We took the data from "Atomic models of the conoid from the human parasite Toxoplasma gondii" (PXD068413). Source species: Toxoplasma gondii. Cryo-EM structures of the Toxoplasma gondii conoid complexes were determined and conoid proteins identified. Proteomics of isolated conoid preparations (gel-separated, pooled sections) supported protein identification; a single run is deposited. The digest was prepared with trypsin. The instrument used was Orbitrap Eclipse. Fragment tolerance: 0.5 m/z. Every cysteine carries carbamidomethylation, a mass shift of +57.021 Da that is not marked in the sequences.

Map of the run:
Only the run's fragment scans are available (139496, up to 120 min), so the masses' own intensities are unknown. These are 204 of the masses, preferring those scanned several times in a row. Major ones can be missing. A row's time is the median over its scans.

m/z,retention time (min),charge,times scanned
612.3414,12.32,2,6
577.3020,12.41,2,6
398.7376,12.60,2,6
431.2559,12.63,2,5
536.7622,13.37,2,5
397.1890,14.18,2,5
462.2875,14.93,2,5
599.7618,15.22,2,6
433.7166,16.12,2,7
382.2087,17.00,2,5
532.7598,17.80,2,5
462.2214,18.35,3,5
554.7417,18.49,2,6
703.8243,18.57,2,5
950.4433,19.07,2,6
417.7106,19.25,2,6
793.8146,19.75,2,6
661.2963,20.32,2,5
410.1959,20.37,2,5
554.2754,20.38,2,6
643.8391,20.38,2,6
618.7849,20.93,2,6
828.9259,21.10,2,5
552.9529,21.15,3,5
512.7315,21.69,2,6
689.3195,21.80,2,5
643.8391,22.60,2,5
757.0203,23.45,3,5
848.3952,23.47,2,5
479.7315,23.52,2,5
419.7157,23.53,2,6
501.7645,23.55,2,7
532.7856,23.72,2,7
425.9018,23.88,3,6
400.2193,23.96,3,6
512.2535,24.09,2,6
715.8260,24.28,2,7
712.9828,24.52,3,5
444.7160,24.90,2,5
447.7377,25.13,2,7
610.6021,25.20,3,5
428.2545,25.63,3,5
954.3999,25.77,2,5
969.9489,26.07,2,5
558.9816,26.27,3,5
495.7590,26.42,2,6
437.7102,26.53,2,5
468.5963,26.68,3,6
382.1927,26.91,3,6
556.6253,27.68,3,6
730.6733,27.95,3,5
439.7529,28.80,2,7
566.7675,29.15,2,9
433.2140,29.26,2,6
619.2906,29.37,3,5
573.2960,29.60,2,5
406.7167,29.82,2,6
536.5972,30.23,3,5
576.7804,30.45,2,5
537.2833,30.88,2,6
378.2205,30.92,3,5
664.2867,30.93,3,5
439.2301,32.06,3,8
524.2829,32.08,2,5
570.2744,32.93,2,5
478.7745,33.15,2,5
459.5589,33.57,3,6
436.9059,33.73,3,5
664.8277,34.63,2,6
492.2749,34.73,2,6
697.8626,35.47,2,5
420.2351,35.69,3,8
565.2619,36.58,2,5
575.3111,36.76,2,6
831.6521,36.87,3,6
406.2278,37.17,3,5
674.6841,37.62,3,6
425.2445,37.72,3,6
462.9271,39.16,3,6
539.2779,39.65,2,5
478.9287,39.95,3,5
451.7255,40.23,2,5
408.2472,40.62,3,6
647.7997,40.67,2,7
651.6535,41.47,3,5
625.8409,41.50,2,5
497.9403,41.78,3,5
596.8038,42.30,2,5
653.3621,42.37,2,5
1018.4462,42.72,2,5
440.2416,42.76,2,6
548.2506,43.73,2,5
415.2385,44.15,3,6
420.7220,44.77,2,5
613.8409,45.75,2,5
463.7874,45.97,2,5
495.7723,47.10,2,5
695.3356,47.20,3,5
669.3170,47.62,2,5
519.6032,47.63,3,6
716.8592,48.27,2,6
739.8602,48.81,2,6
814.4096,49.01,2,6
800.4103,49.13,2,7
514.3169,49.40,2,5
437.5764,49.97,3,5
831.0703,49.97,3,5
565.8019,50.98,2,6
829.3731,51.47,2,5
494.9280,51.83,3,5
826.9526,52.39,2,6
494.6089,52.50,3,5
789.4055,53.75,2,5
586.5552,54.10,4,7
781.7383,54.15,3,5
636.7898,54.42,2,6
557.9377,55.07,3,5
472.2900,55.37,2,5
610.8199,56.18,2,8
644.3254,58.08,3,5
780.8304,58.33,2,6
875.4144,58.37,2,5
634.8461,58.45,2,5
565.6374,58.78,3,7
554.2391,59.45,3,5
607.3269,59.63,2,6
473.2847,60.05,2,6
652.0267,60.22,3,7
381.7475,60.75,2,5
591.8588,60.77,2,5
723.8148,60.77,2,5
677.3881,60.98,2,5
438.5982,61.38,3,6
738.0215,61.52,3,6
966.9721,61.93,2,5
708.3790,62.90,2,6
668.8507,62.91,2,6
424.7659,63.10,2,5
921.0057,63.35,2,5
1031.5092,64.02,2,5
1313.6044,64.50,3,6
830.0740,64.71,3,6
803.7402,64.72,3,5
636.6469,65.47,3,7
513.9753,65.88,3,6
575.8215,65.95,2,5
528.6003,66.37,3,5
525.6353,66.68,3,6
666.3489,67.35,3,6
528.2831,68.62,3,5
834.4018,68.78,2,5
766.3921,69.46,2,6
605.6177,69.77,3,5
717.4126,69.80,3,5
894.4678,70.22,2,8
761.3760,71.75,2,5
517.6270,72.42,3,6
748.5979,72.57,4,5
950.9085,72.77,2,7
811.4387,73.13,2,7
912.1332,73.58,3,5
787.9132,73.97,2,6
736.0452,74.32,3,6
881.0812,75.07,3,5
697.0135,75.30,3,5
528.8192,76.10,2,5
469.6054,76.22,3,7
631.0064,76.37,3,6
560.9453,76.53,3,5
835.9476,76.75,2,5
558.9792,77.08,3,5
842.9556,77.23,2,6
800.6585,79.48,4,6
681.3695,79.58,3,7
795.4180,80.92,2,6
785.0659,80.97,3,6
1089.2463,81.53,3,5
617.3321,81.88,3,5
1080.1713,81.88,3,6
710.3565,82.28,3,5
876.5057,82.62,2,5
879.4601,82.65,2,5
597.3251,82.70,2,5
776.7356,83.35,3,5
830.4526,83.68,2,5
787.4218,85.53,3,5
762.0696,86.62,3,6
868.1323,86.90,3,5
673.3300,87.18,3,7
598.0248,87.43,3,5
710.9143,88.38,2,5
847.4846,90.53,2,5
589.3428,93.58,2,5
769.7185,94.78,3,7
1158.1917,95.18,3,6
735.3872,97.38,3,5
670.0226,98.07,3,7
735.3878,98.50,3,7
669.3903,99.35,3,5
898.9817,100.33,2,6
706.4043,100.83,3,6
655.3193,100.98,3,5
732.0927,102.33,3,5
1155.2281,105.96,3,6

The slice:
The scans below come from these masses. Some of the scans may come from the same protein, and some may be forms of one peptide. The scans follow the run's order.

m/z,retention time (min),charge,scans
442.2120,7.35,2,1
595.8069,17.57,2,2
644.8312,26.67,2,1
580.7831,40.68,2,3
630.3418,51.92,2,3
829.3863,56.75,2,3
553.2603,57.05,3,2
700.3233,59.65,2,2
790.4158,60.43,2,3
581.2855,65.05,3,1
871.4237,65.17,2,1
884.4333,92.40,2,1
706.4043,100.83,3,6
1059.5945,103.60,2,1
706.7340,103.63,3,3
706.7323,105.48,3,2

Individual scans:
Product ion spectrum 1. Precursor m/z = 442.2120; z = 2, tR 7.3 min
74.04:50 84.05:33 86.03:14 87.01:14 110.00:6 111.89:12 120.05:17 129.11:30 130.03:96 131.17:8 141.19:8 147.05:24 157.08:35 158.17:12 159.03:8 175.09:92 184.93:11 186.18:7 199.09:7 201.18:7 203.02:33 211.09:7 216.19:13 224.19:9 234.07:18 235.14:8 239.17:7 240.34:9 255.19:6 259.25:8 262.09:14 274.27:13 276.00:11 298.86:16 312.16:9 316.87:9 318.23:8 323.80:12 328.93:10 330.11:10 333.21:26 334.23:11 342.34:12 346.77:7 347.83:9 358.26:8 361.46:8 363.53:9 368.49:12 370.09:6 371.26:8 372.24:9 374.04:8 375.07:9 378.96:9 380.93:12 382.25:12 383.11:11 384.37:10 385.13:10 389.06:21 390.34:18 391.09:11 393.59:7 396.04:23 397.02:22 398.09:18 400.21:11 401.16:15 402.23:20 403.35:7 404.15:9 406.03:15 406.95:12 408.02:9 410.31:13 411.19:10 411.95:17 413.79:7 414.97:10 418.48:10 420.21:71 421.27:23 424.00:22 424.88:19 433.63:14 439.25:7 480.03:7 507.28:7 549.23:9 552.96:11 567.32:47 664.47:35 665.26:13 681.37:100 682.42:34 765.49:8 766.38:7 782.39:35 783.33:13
Possible sequences:
1. TTNFSGEK (confidence 99%)
Source protein: PDI family protein (TGME49_225790, A0A125YFI4)
Fragment ions: a1 (74.04), imm. F (120.05), y1-H2O (129.11), y1 (147.05), a2 (175.09), b2 (203.02), y3 (333.21), y4-H2O (402.23), y4-H2O 13C (403.35), y4 (420.21), y4 13C (421.27), y5 (567.32), y6 (681.37), y6 13C (682.42), y7 (782.39), y7 13C (783.33)

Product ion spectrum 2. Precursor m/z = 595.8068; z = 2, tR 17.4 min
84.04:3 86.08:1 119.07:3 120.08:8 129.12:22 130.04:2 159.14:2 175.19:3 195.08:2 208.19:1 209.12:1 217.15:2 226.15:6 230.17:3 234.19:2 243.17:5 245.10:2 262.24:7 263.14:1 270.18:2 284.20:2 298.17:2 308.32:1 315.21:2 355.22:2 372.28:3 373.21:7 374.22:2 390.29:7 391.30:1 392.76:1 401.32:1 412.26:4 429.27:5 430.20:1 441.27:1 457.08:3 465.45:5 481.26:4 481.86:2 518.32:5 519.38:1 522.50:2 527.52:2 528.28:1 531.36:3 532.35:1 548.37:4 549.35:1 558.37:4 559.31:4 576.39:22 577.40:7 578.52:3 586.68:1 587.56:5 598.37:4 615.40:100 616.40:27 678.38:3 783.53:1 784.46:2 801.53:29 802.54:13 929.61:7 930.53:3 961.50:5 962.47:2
Possible sequences:
1. FNKWPGSAQR (confidence 99%)
Source protein: PDI family protein (TGME49_225790, A0A125YFI4)
Fragment ions: y1 (175.19), b2-NH3 (245.10), b2 (262.24), b3-H2O (372.28), b3-NH3 (373.21), b3 (390.29), b3 13C (391.30), y8^2 (465.45), y5 (518.32), y5 13C (519.38), y9^2 (522.50), a4 (548.37), b4-H2O (558.37), b4 (576.39), b4 13C (577.40), y6-NH3 (598.37), y6 (615.40), y6 13C (616.40), y7 (801.53), y7 13C (802.54), y8 (929.61), y8 13C (930.53)

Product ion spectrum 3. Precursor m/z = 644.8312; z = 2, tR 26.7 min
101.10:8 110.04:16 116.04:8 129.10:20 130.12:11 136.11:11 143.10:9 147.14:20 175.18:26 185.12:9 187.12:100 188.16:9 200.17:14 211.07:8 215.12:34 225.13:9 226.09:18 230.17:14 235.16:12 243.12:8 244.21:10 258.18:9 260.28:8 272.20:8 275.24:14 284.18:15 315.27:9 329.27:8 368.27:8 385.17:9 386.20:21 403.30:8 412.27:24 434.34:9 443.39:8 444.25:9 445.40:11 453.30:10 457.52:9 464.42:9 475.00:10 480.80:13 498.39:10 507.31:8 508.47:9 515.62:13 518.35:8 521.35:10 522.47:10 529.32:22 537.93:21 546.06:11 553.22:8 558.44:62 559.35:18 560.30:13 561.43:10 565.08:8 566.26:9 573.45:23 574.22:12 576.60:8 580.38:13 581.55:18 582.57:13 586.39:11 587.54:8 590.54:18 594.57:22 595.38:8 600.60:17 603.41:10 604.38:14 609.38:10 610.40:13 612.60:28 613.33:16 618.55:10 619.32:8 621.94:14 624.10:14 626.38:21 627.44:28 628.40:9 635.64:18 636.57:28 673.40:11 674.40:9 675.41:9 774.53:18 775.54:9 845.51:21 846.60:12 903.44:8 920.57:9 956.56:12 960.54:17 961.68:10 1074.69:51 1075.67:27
Possible sequences:
1. TLNDATDPWKK (confidence 99%)
Source protein: PDI family protein (TGME49_225790, A0A125YFI4)
Fragment ions: y1 (147.14), a2 (187.12), b2 (215.12), y2 (275.24), b3 (329.27), y3-H2O (443.39), b4 (444.25), y9^2 (537.93), y4 (558.44), y4 13C (559.35), y10^2 (594.57), y5 (673.40), y6 (774.53), y6 13C (775.54), y7 (845.51), y7 13C (846.60), y8 (960.54), y8 13C (961.68), y9 (1074.69), y9 13C (1075.67)

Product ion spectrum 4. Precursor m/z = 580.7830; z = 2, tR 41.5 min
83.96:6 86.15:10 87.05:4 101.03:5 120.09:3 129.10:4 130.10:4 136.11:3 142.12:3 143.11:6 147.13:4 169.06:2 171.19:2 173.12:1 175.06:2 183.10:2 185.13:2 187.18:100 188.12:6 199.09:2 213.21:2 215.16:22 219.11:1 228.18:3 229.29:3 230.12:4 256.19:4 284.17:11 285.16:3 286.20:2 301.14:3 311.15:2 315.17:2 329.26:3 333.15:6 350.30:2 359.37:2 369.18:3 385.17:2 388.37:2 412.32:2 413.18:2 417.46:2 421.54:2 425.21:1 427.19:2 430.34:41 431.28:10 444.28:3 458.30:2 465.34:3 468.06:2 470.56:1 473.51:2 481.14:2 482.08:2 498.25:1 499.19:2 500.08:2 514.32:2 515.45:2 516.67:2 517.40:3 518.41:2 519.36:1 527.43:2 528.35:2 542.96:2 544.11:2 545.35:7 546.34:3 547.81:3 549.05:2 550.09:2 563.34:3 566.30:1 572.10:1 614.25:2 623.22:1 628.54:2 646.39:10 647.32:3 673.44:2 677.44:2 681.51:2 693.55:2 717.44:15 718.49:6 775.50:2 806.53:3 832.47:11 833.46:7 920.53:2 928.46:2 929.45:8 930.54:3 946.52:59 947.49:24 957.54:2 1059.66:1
Compared with scan 3, this peptide measures about 128.10 Da lighter. Shared peaks include that scan's b2, b3, b4 and y1. Moved by the same mass: that scan's y4 to 430.34 (y3 here), y5 to 545.35 (y4 here), y6 to 646.39 (y5 here), y7 to 717.44 (y6 here), y8 to 832.47 (y7 here).
Possible sequences:
1. TLNDATDPWK (confidence 99%)
Source protein: PDI family protein (TGME49_225790, A0A125YFI4)
Fragment ions: imm. L/I (86.15), y1-H2O (129.10), y1 (147.13), a2 (187.18), b2 (215.16), b3 (329.26), y2 (333.15), y3-H2O (412.32), y3 (430.34), y3 13C (431.28), b4 (444.28), y4-NH3 (528.35), y4 (545.35), y4 13C (546.34), y5 (646.39), y5 13C (647.32), y6 (717.44), y6 13C (718.49), y7 (832.47), y7 13C (833.46), y8-NH3 (929.45), y8-NH3 13C (930.54), y8 (946.52), y8 13C (947.49)

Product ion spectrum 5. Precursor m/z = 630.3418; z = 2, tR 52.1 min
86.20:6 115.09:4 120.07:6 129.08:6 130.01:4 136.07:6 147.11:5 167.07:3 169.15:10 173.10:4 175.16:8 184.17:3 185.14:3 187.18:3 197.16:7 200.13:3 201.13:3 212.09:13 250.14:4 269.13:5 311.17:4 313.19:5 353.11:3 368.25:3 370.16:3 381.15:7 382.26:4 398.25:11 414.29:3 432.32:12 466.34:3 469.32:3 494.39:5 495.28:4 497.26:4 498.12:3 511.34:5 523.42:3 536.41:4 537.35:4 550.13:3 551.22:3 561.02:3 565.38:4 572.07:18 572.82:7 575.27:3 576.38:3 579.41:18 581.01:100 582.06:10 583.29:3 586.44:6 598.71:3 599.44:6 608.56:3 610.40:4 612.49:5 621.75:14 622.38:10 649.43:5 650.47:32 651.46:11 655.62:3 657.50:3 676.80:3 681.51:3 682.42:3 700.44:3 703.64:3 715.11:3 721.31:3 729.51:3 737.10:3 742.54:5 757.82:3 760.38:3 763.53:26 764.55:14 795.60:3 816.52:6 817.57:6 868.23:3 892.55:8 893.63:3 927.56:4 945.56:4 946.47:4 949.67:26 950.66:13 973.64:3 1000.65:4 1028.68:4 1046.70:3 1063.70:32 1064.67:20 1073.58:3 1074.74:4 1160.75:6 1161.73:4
Possible sequences:
1. VPNGELAFGTVR (confidence 99%)
Source protein: PDI family protein (TGME49_225790, A0A125YFI4)
Fragment ions: imm. L/I (86.20), imm. F (120.07), a2 (169.15), y1 (175.16), b2 (197.16), b3 (311.17), b4 (368.25), y4-H2O (414.29), y4 (432.32), a5 (469.32), b5 (497.26), y11-H2O^2 (572.07), y5 (579.41), y11^2 (581.01), b6 (610.40), y6 (650.47), y6 13C (651.46), b7 (681.51), y7 (763.53), y7 13C (764.55), y8 (892.55), y8 13C (893.63), y9 (949.67), y9 13C (950.66), y10 (1063.70), y10 13C (1064.67), y11 (1160.75), y11 13C (1161.73)

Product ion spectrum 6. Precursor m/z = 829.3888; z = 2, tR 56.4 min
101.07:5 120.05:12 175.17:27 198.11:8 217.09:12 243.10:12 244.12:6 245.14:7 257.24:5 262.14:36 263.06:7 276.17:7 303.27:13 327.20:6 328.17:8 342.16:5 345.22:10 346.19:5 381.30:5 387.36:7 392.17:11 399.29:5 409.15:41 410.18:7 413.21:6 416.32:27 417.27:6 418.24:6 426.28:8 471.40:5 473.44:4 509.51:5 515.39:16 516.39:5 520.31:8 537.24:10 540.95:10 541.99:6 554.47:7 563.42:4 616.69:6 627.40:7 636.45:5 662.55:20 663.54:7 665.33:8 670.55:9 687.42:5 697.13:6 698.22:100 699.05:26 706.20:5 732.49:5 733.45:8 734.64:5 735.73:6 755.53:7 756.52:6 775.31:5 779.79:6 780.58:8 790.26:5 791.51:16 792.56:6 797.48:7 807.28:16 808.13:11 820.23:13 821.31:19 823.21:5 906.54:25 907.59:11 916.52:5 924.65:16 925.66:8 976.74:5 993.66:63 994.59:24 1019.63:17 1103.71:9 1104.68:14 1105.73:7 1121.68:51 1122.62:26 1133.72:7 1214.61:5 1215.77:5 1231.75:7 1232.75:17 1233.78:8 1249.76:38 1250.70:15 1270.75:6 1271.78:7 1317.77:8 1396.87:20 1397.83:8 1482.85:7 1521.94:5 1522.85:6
Possible sequences:
1. M(ox)NFQQSDEFVLQR (confidence 99%)
Source protein: PDI family protein (TGME49_225790, A0A125YFI4)
Fragment ions: y1 (175.17), b2-NH3 (245.14), b2 (262.14), y2 (303.27), a3 (381.30), b3-NH3 (392.17), y3-NH3 (399.29), b3 (409.15), b3 13C (410.18), y3 (416.32), y3 13C (417.27), y4 (515.39), y4 13C (516.39), b4-NH3 (520.31), b4 (537.24), y5 (662.55), y5 13C (663.54), b5 (665.33), y6 (791.51), y6 13C (792.56), y7 (906.54), y7 13C (907.59), y8 (993.66), y8 13C (994.59), y9-H2O (1103.71), y9-NH3 (1104.68), y9-NH3 13C (1105.73), y9 (1121.68), y9 13C (1122.62), a10 (1214.61), y10-H2O (1231.75), y10-NH3 (1232.75), y10-NH3 13C (1233.78), y10 (1249.76), y10 13C (1250.70), y11 (1396.87), y11 13C (1397.83)

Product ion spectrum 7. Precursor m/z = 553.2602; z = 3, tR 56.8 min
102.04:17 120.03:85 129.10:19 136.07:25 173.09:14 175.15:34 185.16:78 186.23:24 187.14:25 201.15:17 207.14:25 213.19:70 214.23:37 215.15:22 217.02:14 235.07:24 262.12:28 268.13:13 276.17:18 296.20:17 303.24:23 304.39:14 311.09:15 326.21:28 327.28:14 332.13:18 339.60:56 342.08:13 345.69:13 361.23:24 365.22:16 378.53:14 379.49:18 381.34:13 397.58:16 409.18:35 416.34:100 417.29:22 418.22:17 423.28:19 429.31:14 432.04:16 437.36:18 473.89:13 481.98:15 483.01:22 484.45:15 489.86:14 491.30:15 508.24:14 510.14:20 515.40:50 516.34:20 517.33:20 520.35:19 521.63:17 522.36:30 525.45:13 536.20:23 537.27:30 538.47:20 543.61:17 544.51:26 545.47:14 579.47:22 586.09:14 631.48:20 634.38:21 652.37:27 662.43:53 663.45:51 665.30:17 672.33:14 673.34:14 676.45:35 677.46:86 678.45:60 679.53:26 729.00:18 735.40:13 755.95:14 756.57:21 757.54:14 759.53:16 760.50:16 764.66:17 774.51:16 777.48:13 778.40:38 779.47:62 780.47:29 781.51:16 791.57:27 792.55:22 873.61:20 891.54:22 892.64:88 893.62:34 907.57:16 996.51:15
The same neutral mass as scan 6, at another charge and at about the same time. Shared peaks include scan 6's b4, b5, y1, y2, y3, y4, y5 and y6.
Possible sequences:
1. M(ox)NFQQSDEFVLQR (confidence 99%)
Source protein: PDI family protein (TGME49_225790, A0A125YFI4)
Fragment ions: imm. F (120.03), y1 (175.15), b2 (262.12), y2 (303.24), b3 (409.18), y3 (416.34), y3 13C (417.29), y4 (515.40), y4 13C (516.34), b4 (537.27), y5 (662.43), b5 (665.30), y12^2 (755.95), y6 (791.57), b8 (996.51)

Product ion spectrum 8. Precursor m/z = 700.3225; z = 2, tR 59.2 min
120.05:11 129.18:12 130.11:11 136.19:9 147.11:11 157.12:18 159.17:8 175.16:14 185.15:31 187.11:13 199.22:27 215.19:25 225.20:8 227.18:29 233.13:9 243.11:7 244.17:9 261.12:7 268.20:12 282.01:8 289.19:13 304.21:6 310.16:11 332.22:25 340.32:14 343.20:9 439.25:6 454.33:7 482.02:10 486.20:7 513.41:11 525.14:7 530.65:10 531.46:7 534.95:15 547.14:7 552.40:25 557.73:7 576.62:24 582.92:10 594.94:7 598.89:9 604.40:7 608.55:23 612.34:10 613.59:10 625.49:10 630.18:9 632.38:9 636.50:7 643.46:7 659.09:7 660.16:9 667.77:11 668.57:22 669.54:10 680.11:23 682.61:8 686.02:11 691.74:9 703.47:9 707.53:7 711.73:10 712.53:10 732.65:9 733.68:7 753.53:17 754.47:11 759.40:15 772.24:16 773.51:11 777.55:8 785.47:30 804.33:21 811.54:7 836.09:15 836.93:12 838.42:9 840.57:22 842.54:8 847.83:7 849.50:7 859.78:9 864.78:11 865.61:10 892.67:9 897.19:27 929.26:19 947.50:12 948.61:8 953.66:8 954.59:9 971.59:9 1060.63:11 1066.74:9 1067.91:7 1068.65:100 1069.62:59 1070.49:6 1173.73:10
Possible sequences:
1. ALM(ox)PWCSVEYK (confidence 99%)
Source protein: PDI family protein (TGME49_225790, A0A125YFI4)
Fragment ions: y1-H2O (129.18), imm. Y (136.19), y1 (147.11), a2 (157.12), imm. W (159.17), b2 (185.15), a3 (304.21), y2 (310.16), b3 (332.22), y3 (439.25), y7^2 (486.20), y8^2 (534.95), y5 (625.49), y6 (785.47), y7 (971.59), y8 (1068.65), y8 13C (1069.62)

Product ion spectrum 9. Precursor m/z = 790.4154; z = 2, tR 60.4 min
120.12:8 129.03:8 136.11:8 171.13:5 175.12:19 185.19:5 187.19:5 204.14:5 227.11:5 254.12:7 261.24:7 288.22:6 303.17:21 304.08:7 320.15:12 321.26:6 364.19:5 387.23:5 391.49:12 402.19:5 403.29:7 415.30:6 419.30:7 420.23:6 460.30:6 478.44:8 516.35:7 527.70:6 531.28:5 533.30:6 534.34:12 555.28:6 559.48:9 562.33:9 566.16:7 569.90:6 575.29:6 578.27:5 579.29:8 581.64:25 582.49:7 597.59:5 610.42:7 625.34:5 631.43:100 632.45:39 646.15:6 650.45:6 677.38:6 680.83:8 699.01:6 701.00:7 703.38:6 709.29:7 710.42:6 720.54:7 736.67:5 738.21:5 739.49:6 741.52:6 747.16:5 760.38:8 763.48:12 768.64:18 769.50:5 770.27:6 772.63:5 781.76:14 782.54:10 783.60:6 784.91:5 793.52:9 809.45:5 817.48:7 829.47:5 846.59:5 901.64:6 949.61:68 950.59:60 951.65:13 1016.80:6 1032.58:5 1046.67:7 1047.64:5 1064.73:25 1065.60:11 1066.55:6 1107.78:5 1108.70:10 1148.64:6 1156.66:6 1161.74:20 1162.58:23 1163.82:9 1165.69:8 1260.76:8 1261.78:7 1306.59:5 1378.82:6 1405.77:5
Compared with scan 5, the neutral mass is about 320.15 Da heavier. Shared peaks include scan 5's y1, y5, y6, y7 and y9. Shifted by that mass: that scan's b3 to 631.43 (b5 here), b5 to 817.48 (b7 here).
Possible sequences:
1. YRVPN(deam)GELAFGTVR (confidence 99%)
Source protein: PDI family protein (TGME49_225790, A0A125YFI4)
Fragment ions: imm. F (120.12), y1 (175.12), b2-NH3 (303.17), b2 (320.15), a3 (391.49), b3-NH3 (402.19), y4-NH3 (415.30), b3 (419.30), b4 (516.35), y5-NH3 (562.33), y5 (579.29), y11^2 (581.64), b5 (631.43), b5 13C (632.45), y6 (650.45), y7 (763.48), precursor-H2O^2 (781.76), b7 (817.48), y9 (949.61), y10-H2O (1046.67), y10 (1064.73), y10 13C (1065.60), b10 (1148.64), y11 (1161.74), y12 (1260.76), y12 13C (1261.78), b12 (1306.59), b13 (1405.77)

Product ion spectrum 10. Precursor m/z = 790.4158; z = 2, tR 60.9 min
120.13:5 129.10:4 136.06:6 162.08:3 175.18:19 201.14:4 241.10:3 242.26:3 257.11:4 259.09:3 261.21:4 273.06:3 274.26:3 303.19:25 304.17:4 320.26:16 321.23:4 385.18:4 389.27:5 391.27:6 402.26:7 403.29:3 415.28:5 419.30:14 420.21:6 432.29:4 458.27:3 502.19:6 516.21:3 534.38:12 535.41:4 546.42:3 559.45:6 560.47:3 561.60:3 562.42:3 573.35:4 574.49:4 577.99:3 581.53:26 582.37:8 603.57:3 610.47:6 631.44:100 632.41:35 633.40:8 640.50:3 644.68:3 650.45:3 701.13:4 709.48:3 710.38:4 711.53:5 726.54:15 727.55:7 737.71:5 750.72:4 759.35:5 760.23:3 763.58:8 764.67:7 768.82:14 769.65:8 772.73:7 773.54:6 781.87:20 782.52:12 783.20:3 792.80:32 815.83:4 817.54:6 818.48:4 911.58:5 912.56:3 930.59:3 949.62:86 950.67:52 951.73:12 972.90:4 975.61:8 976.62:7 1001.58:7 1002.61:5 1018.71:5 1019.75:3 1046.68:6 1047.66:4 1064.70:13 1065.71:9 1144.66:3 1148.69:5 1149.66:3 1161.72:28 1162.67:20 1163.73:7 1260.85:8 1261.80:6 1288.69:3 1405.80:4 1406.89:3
The same precursor as scan 9 and at about the same time. The peaks in common include scan 9's y1, y6, y7, y9, y10, y11, y11^2 and y12.
Possible sequences:
1. YRVPN(deam)GELAFGTVR (confidence 99%)
Source protein: PDI family protein (TGME49_225790, A0A125YFI4)
Fragment ions: imm. F (120.13), y1 (175.18), y2 (274.26), b2-NH3 (303.19), b2 (320.26), a3 (391.27), b3-NH3 (402.26), b3 (419.30), b3 13C (420.21), y4 (432.29), y5-NH3 (562.42), y11^2 (581.53), b5 (631.44), b5 13C (632.41), y6 (650.45), y7 (763.58), b7 (817.54), b7 13C (818.48), b8 (930.59), y9 (949.62), y9 13C (950.67), b9 (1001.58), b9 13C (1002.61), y10-H2O (1046.68), y10 (1064.70), y10 13C (1065.71), y11-NH3 (1144.66), b10 (1148.69), b10 13C (1149.66), y11 (1161.72), y11 13C (1162.67), y12 (1260.85), y12 13C (1261.80), b12-H2O (1288.69), b13 (1405.80), b13 13C (1406.89)

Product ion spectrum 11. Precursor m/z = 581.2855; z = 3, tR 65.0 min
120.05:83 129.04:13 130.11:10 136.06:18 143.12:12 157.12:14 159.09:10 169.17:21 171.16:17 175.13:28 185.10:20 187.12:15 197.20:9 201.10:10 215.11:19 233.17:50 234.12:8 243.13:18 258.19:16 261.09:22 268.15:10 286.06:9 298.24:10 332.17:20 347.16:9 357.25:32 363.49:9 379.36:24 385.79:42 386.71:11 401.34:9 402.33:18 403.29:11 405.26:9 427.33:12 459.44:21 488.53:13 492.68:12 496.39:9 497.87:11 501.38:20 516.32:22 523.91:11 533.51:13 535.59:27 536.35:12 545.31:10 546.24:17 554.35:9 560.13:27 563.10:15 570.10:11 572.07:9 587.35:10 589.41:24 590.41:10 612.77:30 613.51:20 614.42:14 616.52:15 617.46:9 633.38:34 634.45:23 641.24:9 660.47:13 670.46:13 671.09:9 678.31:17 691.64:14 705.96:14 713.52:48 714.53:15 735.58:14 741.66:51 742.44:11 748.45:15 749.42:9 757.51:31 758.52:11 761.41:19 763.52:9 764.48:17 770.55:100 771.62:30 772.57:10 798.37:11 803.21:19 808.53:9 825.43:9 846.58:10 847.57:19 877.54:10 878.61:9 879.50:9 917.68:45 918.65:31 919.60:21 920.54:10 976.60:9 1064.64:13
Possible sequences:
1. M(ox)LAADCFFGPDVVKR (confidence 99%)
Source protein: PDI family protein (TGME49_225790, A0A125YFI4)
Fragment ions: y1-H2O (157.12), y1 (175.13), a2 (233.17), b2-H2O (243.13), b2 (261.09), b3 (332.17), y6^2 (357.25), y7^2 (385.79), y3 (402.33), y8^2 (459.44), y4 (501.38), y5 (616.52), y11^2 (670.46), b6 (678.31), y12^2 (705.96), y6 (713.52), y6 13C (714.53), y13^2 (741.66), y7 (770.55), y7 13C (771.62), b7 (825.43), y8 (917.68), y8 13C (918.65), y9 (1064.64)

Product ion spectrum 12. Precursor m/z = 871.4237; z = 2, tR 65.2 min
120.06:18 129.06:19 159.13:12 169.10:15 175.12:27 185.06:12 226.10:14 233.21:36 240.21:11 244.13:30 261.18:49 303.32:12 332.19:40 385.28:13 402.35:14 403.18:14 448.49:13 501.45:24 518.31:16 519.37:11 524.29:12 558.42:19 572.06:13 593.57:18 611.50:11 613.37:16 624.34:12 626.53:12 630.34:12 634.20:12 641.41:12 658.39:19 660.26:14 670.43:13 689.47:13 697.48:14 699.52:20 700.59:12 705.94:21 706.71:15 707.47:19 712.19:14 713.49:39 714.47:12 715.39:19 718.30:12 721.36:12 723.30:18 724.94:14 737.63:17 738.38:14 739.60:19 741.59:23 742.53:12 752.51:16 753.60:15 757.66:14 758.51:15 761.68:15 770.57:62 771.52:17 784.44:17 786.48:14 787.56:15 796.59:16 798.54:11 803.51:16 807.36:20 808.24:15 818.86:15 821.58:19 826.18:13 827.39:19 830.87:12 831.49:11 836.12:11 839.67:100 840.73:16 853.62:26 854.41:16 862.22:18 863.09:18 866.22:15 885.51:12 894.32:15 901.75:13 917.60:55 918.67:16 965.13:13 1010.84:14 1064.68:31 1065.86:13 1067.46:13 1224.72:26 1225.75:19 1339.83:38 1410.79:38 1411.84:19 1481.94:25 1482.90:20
Same neutral mass as scan 11, at another charge and at about the same time. Shared peaks include scan 11's y4, y6, y7, y8, y9, y11^2, y12^2 and y13^2.
Possible sequences:
1. M(ox)LAADCFFGPDVVKR (confidence 99%)
Source protein: PDI family protein (TGME49_225790, A0A125YFI4)
Fragment ions: y1 (175.12), a2 (233.21), b2 (261.18), y2 (303.32), b3 (332.19), b4-H2O (385.28), y3 (402.35), b4 (403.18), y4 (501.45), b5 (518.31), b6-H2O (660.26), y11^2 (670.43), y12^2 (705.94), y6 (713.49), y6 13C (714.47), y13^2 (741.59), y7-H2O (752.51), y7 (770.57), y7 13C (771.52), b7-H2O (807.36), y8 (917.60), y8 13C (918.67), y9 (1064.68), y9 13C (1065.86), y10 (1224.72), y10 13C (1225.75), y11 (1339.83), y12 (1410.79), y12 13C (1411.84), y13 (1481.94), y13 13C (1482.90)

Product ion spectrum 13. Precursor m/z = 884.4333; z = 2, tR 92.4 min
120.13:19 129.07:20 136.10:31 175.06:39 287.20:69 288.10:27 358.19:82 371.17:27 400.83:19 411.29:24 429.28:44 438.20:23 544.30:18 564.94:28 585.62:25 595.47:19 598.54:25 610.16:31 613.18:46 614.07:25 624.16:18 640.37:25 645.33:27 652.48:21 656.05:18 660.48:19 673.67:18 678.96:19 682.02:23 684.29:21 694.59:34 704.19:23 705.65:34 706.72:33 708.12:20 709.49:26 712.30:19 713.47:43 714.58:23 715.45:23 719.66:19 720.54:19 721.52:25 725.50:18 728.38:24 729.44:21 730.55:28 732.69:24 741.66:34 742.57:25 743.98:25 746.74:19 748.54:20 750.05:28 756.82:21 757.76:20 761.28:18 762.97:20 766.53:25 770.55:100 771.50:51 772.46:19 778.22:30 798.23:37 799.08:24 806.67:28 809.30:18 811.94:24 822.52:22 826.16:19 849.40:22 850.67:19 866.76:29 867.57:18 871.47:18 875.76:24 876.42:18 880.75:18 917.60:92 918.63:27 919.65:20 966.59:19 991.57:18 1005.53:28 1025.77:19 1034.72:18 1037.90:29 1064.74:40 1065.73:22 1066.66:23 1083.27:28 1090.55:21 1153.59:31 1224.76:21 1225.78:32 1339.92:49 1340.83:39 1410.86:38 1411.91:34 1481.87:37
Relative to scan 11, the neutral mass is about 26.02 Da heavier. The peaks in common include scan 11's y1, y6, y7, y8, y9 and y13^2. Moved by the same mass: that scan's b2 to 287.20, b3 to 358.19, b6 to 704.19.
Possible sequences:
1. (ac)-MLAADCFFGPDVVKR (confidence 99%)
Source protein: PDI family protein (TGME49_225790, A0A125YFI4)
Fragment ions: imm. F (120.13), y1 (175.06), b2 (287.20), b3 (358.19), b4-H2O (411.29), b4 (429.28), b5 (544.30), y5-H2O (598.54), y10^2 (613.18), b6 (704.19), y6 (713.47), y6 13C (714.58), y13^2 (741.66), y7 (770.55), y7 13C (771.50), y14^2 (798.23), precursor-H2O^2 (875.76), y8 (917.60), y8 13C (918.63), y9 (1064.74), y9 13C (1065.73), y10 (1224.76), y11 (1339.92), y11 13C (1340.83), y12 (1410.86), y12 13C (1411.91), y13 (1481.87)

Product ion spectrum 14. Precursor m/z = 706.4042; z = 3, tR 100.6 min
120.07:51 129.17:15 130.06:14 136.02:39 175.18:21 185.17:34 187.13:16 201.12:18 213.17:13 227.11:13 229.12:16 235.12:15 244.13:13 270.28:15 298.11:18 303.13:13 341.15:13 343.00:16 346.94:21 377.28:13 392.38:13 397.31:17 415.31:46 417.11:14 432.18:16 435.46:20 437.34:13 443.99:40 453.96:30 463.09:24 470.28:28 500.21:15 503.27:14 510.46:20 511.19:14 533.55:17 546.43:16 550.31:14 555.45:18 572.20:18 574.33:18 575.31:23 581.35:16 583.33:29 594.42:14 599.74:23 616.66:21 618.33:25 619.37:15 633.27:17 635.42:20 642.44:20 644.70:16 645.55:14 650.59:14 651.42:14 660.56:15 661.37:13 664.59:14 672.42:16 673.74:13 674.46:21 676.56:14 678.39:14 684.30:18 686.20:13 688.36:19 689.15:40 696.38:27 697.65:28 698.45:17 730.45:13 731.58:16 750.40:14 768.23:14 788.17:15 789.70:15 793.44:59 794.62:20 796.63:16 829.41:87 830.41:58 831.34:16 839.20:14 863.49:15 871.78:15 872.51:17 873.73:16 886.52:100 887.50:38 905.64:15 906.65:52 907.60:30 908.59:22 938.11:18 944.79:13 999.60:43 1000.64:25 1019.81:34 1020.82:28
Possible sequences:
1. IPSTAIPLLIVIGPNGEEAGR (confidence 99%)
Source protein: PDI family protein (TGME49_225790, A0A125YFI4)
Fragment ions: y1 (175.18), a3 (270.28), b3 (298.11), y3 (303.13), y8^2 or y4-NH3 (415.31), y4 (432.18), y9^2 (443.99), b5 (470.28), y10^2 (500.21), b10^2 (510.46), b6 (583.33), b12^2 (616.66), y6 (618.33), y15^2 (768.23), b8 (793.44), b8 13C (794.62), y8 (829.41), y8 13C (830.41), y9 (886.52), y9 13C (887.50), b9 (906.65), b9 13C (907.60), y10 (999.60), y10 13C (1000.64), b10 (1019.81), b10 13C (1020.82)

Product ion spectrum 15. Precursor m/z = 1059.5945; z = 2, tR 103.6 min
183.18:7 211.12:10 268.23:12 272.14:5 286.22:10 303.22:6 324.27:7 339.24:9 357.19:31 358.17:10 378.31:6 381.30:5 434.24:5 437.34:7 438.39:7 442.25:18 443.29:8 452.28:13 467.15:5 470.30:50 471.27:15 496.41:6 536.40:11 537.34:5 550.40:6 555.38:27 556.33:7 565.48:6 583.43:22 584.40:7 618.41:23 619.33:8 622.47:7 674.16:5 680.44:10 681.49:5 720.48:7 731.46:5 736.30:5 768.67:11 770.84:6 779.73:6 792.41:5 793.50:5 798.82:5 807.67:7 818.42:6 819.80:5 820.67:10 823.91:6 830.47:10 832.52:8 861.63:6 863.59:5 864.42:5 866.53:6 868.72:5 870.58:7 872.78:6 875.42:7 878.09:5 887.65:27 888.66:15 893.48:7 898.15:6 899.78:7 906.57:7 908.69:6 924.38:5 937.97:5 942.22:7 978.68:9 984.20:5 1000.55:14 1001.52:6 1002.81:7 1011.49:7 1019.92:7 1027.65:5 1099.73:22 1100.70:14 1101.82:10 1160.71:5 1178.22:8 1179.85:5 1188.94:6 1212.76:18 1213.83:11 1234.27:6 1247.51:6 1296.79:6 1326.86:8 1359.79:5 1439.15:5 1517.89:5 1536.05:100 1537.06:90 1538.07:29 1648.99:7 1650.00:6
Compared with scan 14, this peptide measures about 0.98 Da heavier. Shared peaks include scan 14's b5, b6, b9, b10, y3, y6 and y15^2.
Possible sequences:
1. IPSTAIPLLIVIGPN(deam)GEEAGR (confidence 95%)
Source protein: PDI family protein (TGME49_225790, A0A125YFI4)
Fragment ions: a2 (183.18), b2 (211.12), y3-NH3 (286.22), y3 (303.22), b4-H2O (381.30), a5 (442.25), b5-H2O (452.28), b5 (470.30), b5 13C (471.27), y11^2 (550.40), a6 (555.38), b6-H2O (565.48), b6 (583.43), b6 13C (584.40), y6 (618.41), y6 13C (619.33), b7 (680.44), b7 13C (681.49), y15^2 (768.67), y8 (830.47), y9 (887.65), b9 (906.57), y10 (1000.55), y10 13C (1001.52), b10 (1019.92), y11 (1099.73), y11 13C (1100.70), y12 (1212.76), y15-H2O (1517.89), y15 (1536.05), y15 13C (1537.06), y16 (1648.99), y16 13C (1650.00)

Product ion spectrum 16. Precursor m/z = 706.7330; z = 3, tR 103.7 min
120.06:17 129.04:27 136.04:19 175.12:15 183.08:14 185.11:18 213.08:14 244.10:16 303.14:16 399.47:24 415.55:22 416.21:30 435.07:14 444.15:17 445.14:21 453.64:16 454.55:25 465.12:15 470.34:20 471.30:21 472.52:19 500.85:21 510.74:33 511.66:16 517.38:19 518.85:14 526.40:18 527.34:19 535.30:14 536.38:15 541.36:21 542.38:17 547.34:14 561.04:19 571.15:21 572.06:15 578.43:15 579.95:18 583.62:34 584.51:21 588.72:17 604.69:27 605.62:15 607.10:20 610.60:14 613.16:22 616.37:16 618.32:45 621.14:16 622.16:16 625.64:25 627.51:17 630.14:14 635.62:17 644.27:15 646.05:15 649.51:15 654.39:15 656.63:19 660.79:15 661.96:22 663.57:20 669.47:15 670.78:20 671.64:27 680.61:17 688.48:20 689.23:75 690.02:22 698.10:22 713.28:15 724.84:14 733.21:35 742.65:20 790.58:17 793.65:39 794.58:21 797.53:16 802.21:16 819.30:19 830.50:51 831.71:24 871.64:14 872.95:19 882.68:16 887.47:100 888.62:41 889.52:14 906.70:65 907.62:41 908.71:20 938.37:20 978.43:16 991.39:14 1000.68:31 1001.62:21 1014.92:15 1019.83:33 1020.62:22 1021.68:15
The same neutral mass as scan 15, at another charge and at about the same time. The peaks in common include scan 15's b7, b9, b10, y3, y6, y8, y9 and y10.
Possible sequences:
1. IPSTAIPLLIVIGPN(deam)GEEAGR (confidence 98%)
Source protein: PDI family protein (TGME49_225790, A0A125YFI4)
Fragment ions: y1 (175.12), y3 (303.14), b4 (399.47), b5 (470.34), y10^2 (500.85), b10^2 (510.74), b6 (583.62), y12^2 (607.10), y6 (618.32), y13^2 (663.57), b7 (680.61), y7 (733.21), b8 (793.65), b8 13C (794.58), y8 (830.50), y9 (887.47), y9 13C (888.62), b9 (906.70), b9 13C (907.62), y10 (1000.68), y10 13C (1001.62), b10 (1019.83)

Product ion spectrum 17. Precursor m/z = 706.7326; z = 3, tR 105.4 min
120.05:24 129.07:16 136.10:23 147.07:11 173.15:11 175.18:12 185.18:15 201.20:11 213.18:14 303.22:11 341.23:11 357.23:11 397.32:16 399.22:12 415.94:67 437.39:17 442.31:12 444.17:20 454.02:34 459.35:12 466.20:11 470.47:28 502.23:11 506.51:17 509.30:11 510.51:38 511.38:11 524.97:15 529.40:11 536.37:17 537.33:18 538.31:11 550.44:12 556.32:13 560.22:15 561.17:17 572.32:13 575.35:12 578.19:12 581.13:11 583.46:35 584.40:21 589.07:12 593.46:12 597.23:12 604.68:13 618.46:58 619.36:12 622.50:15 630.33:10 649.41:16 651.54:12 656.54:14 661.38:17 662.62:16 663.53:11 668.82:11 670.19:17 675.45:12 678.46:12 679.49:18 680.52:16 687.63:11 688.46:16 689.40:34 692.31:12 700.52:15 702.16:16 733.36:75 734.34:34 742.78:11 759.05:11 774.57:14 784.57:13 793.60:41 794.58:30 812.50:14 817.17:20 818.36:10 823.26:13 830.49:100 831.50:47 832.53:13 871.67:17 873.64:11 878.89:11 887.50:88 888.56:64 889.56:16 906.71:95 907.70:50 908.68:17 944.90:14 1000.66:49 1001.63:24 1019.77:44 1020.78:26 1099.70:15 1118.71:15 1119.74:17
The same precursor as scan 16, but 2 min later. The peaks in common include scan 16's b10^2, y1, y3, y6, y7, y8, y9 and y10.
Possible sequences:
1. IPSTAIPLLIVIGPN(deam)GEEAGR (confidence 95%)
Source protein: PDI family protein (TGME49_225790, A0A125YFI4)
Fragment ions: y1 (175.18), y3 (303.22), y8^2 (415.94), b9^2 (454.02), b5 (470.47), b10^2 (510.51), y11^2 (550.44), b11^2 (560.22), b6 (583.46), y6 (618.46), y6 13C (619.36), y7 (733.36), y7 13C (734.34), b8 (793.60), y8-H2O (812.50), y8 (830.49), y8 13C (831.50), y9 (887.50), y9 13C (888.56), b9 (906.71), b9 13C (907.70), y10 (1000.66), y10 13C (1001.63), b10 (1019.77), b10 13C (1020.78), y11 (1099.70)

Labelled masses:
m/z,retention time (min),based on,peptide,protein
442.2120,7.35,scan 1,TTNFSGEK,PDI family protein (A0A125YFI4)
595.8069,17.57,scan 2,FNKWPGSAQR,PDI family protein (A0A125YFI4)
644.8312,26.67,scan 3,TLNDATDPWKK,PDI family protein (A0A125YFI4)
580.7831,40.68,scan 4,TLNDATDPWK,PDI family protein (A0A125YFI4)
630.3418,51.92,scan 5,VPNGELAFGTVR,PDI family protein (A0A125YFI4)
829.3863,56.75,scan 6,M(ox)NFQQSDEFVLQR,PDI family protein (A0A125YFI4)
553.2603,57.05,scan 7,M(ox)NFQQSDEFVLQR,PDI family protein (A0A125YFI4)
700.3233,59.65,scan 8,ALM(ox)PWCSVEYK,PDI family protein (A0A125YFI4)
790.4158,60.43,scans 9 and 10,YRVPN(deam)GELAFGTVR,PDI family protein (A0A125YFI4)
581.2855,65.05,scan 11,M(ox)LAADCFFGPDVVKR,PDI family protein (A0A125YFI4)
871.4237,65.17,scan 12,M(ox)LAADCFFGPDVVKR,PDI family protein (A0A125YFI4)
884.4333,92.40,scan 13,(ac)-MLAADCFFGPDVVKR,PDI family protein (A0A125YFI4)
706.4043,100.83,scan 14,IPSTAIPLLIVIGPNGEEAGR,PDI family protein (A0A125YFI4)
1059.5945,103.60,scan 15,IPSTAIPLLIVIGPN(deam)GEEAGR,PDI family protein (A0A125YFI4)
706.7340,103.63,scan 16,IPSTAIPLLIVIGPN(deam)GEEAGR,PDI family protein (A0A125YFI4)
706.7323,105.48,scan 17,IPSTAIPLLIVIGPN(deam)GEEAGR,PDI family protein (A0A125YFI4)

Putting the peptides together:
- Scans 1, 2, 3, 4, 5, 6, 7, 8, 9, 10, 11, 12, 13, 14, 15, 16 and 17: 10 peptides of PDI family protein (TGME49_225790, A0A125YFI4). These scans cover residues 1-15, 59-66, 88-98, 109-156, 161-170 and 173-183 of its 189 residues.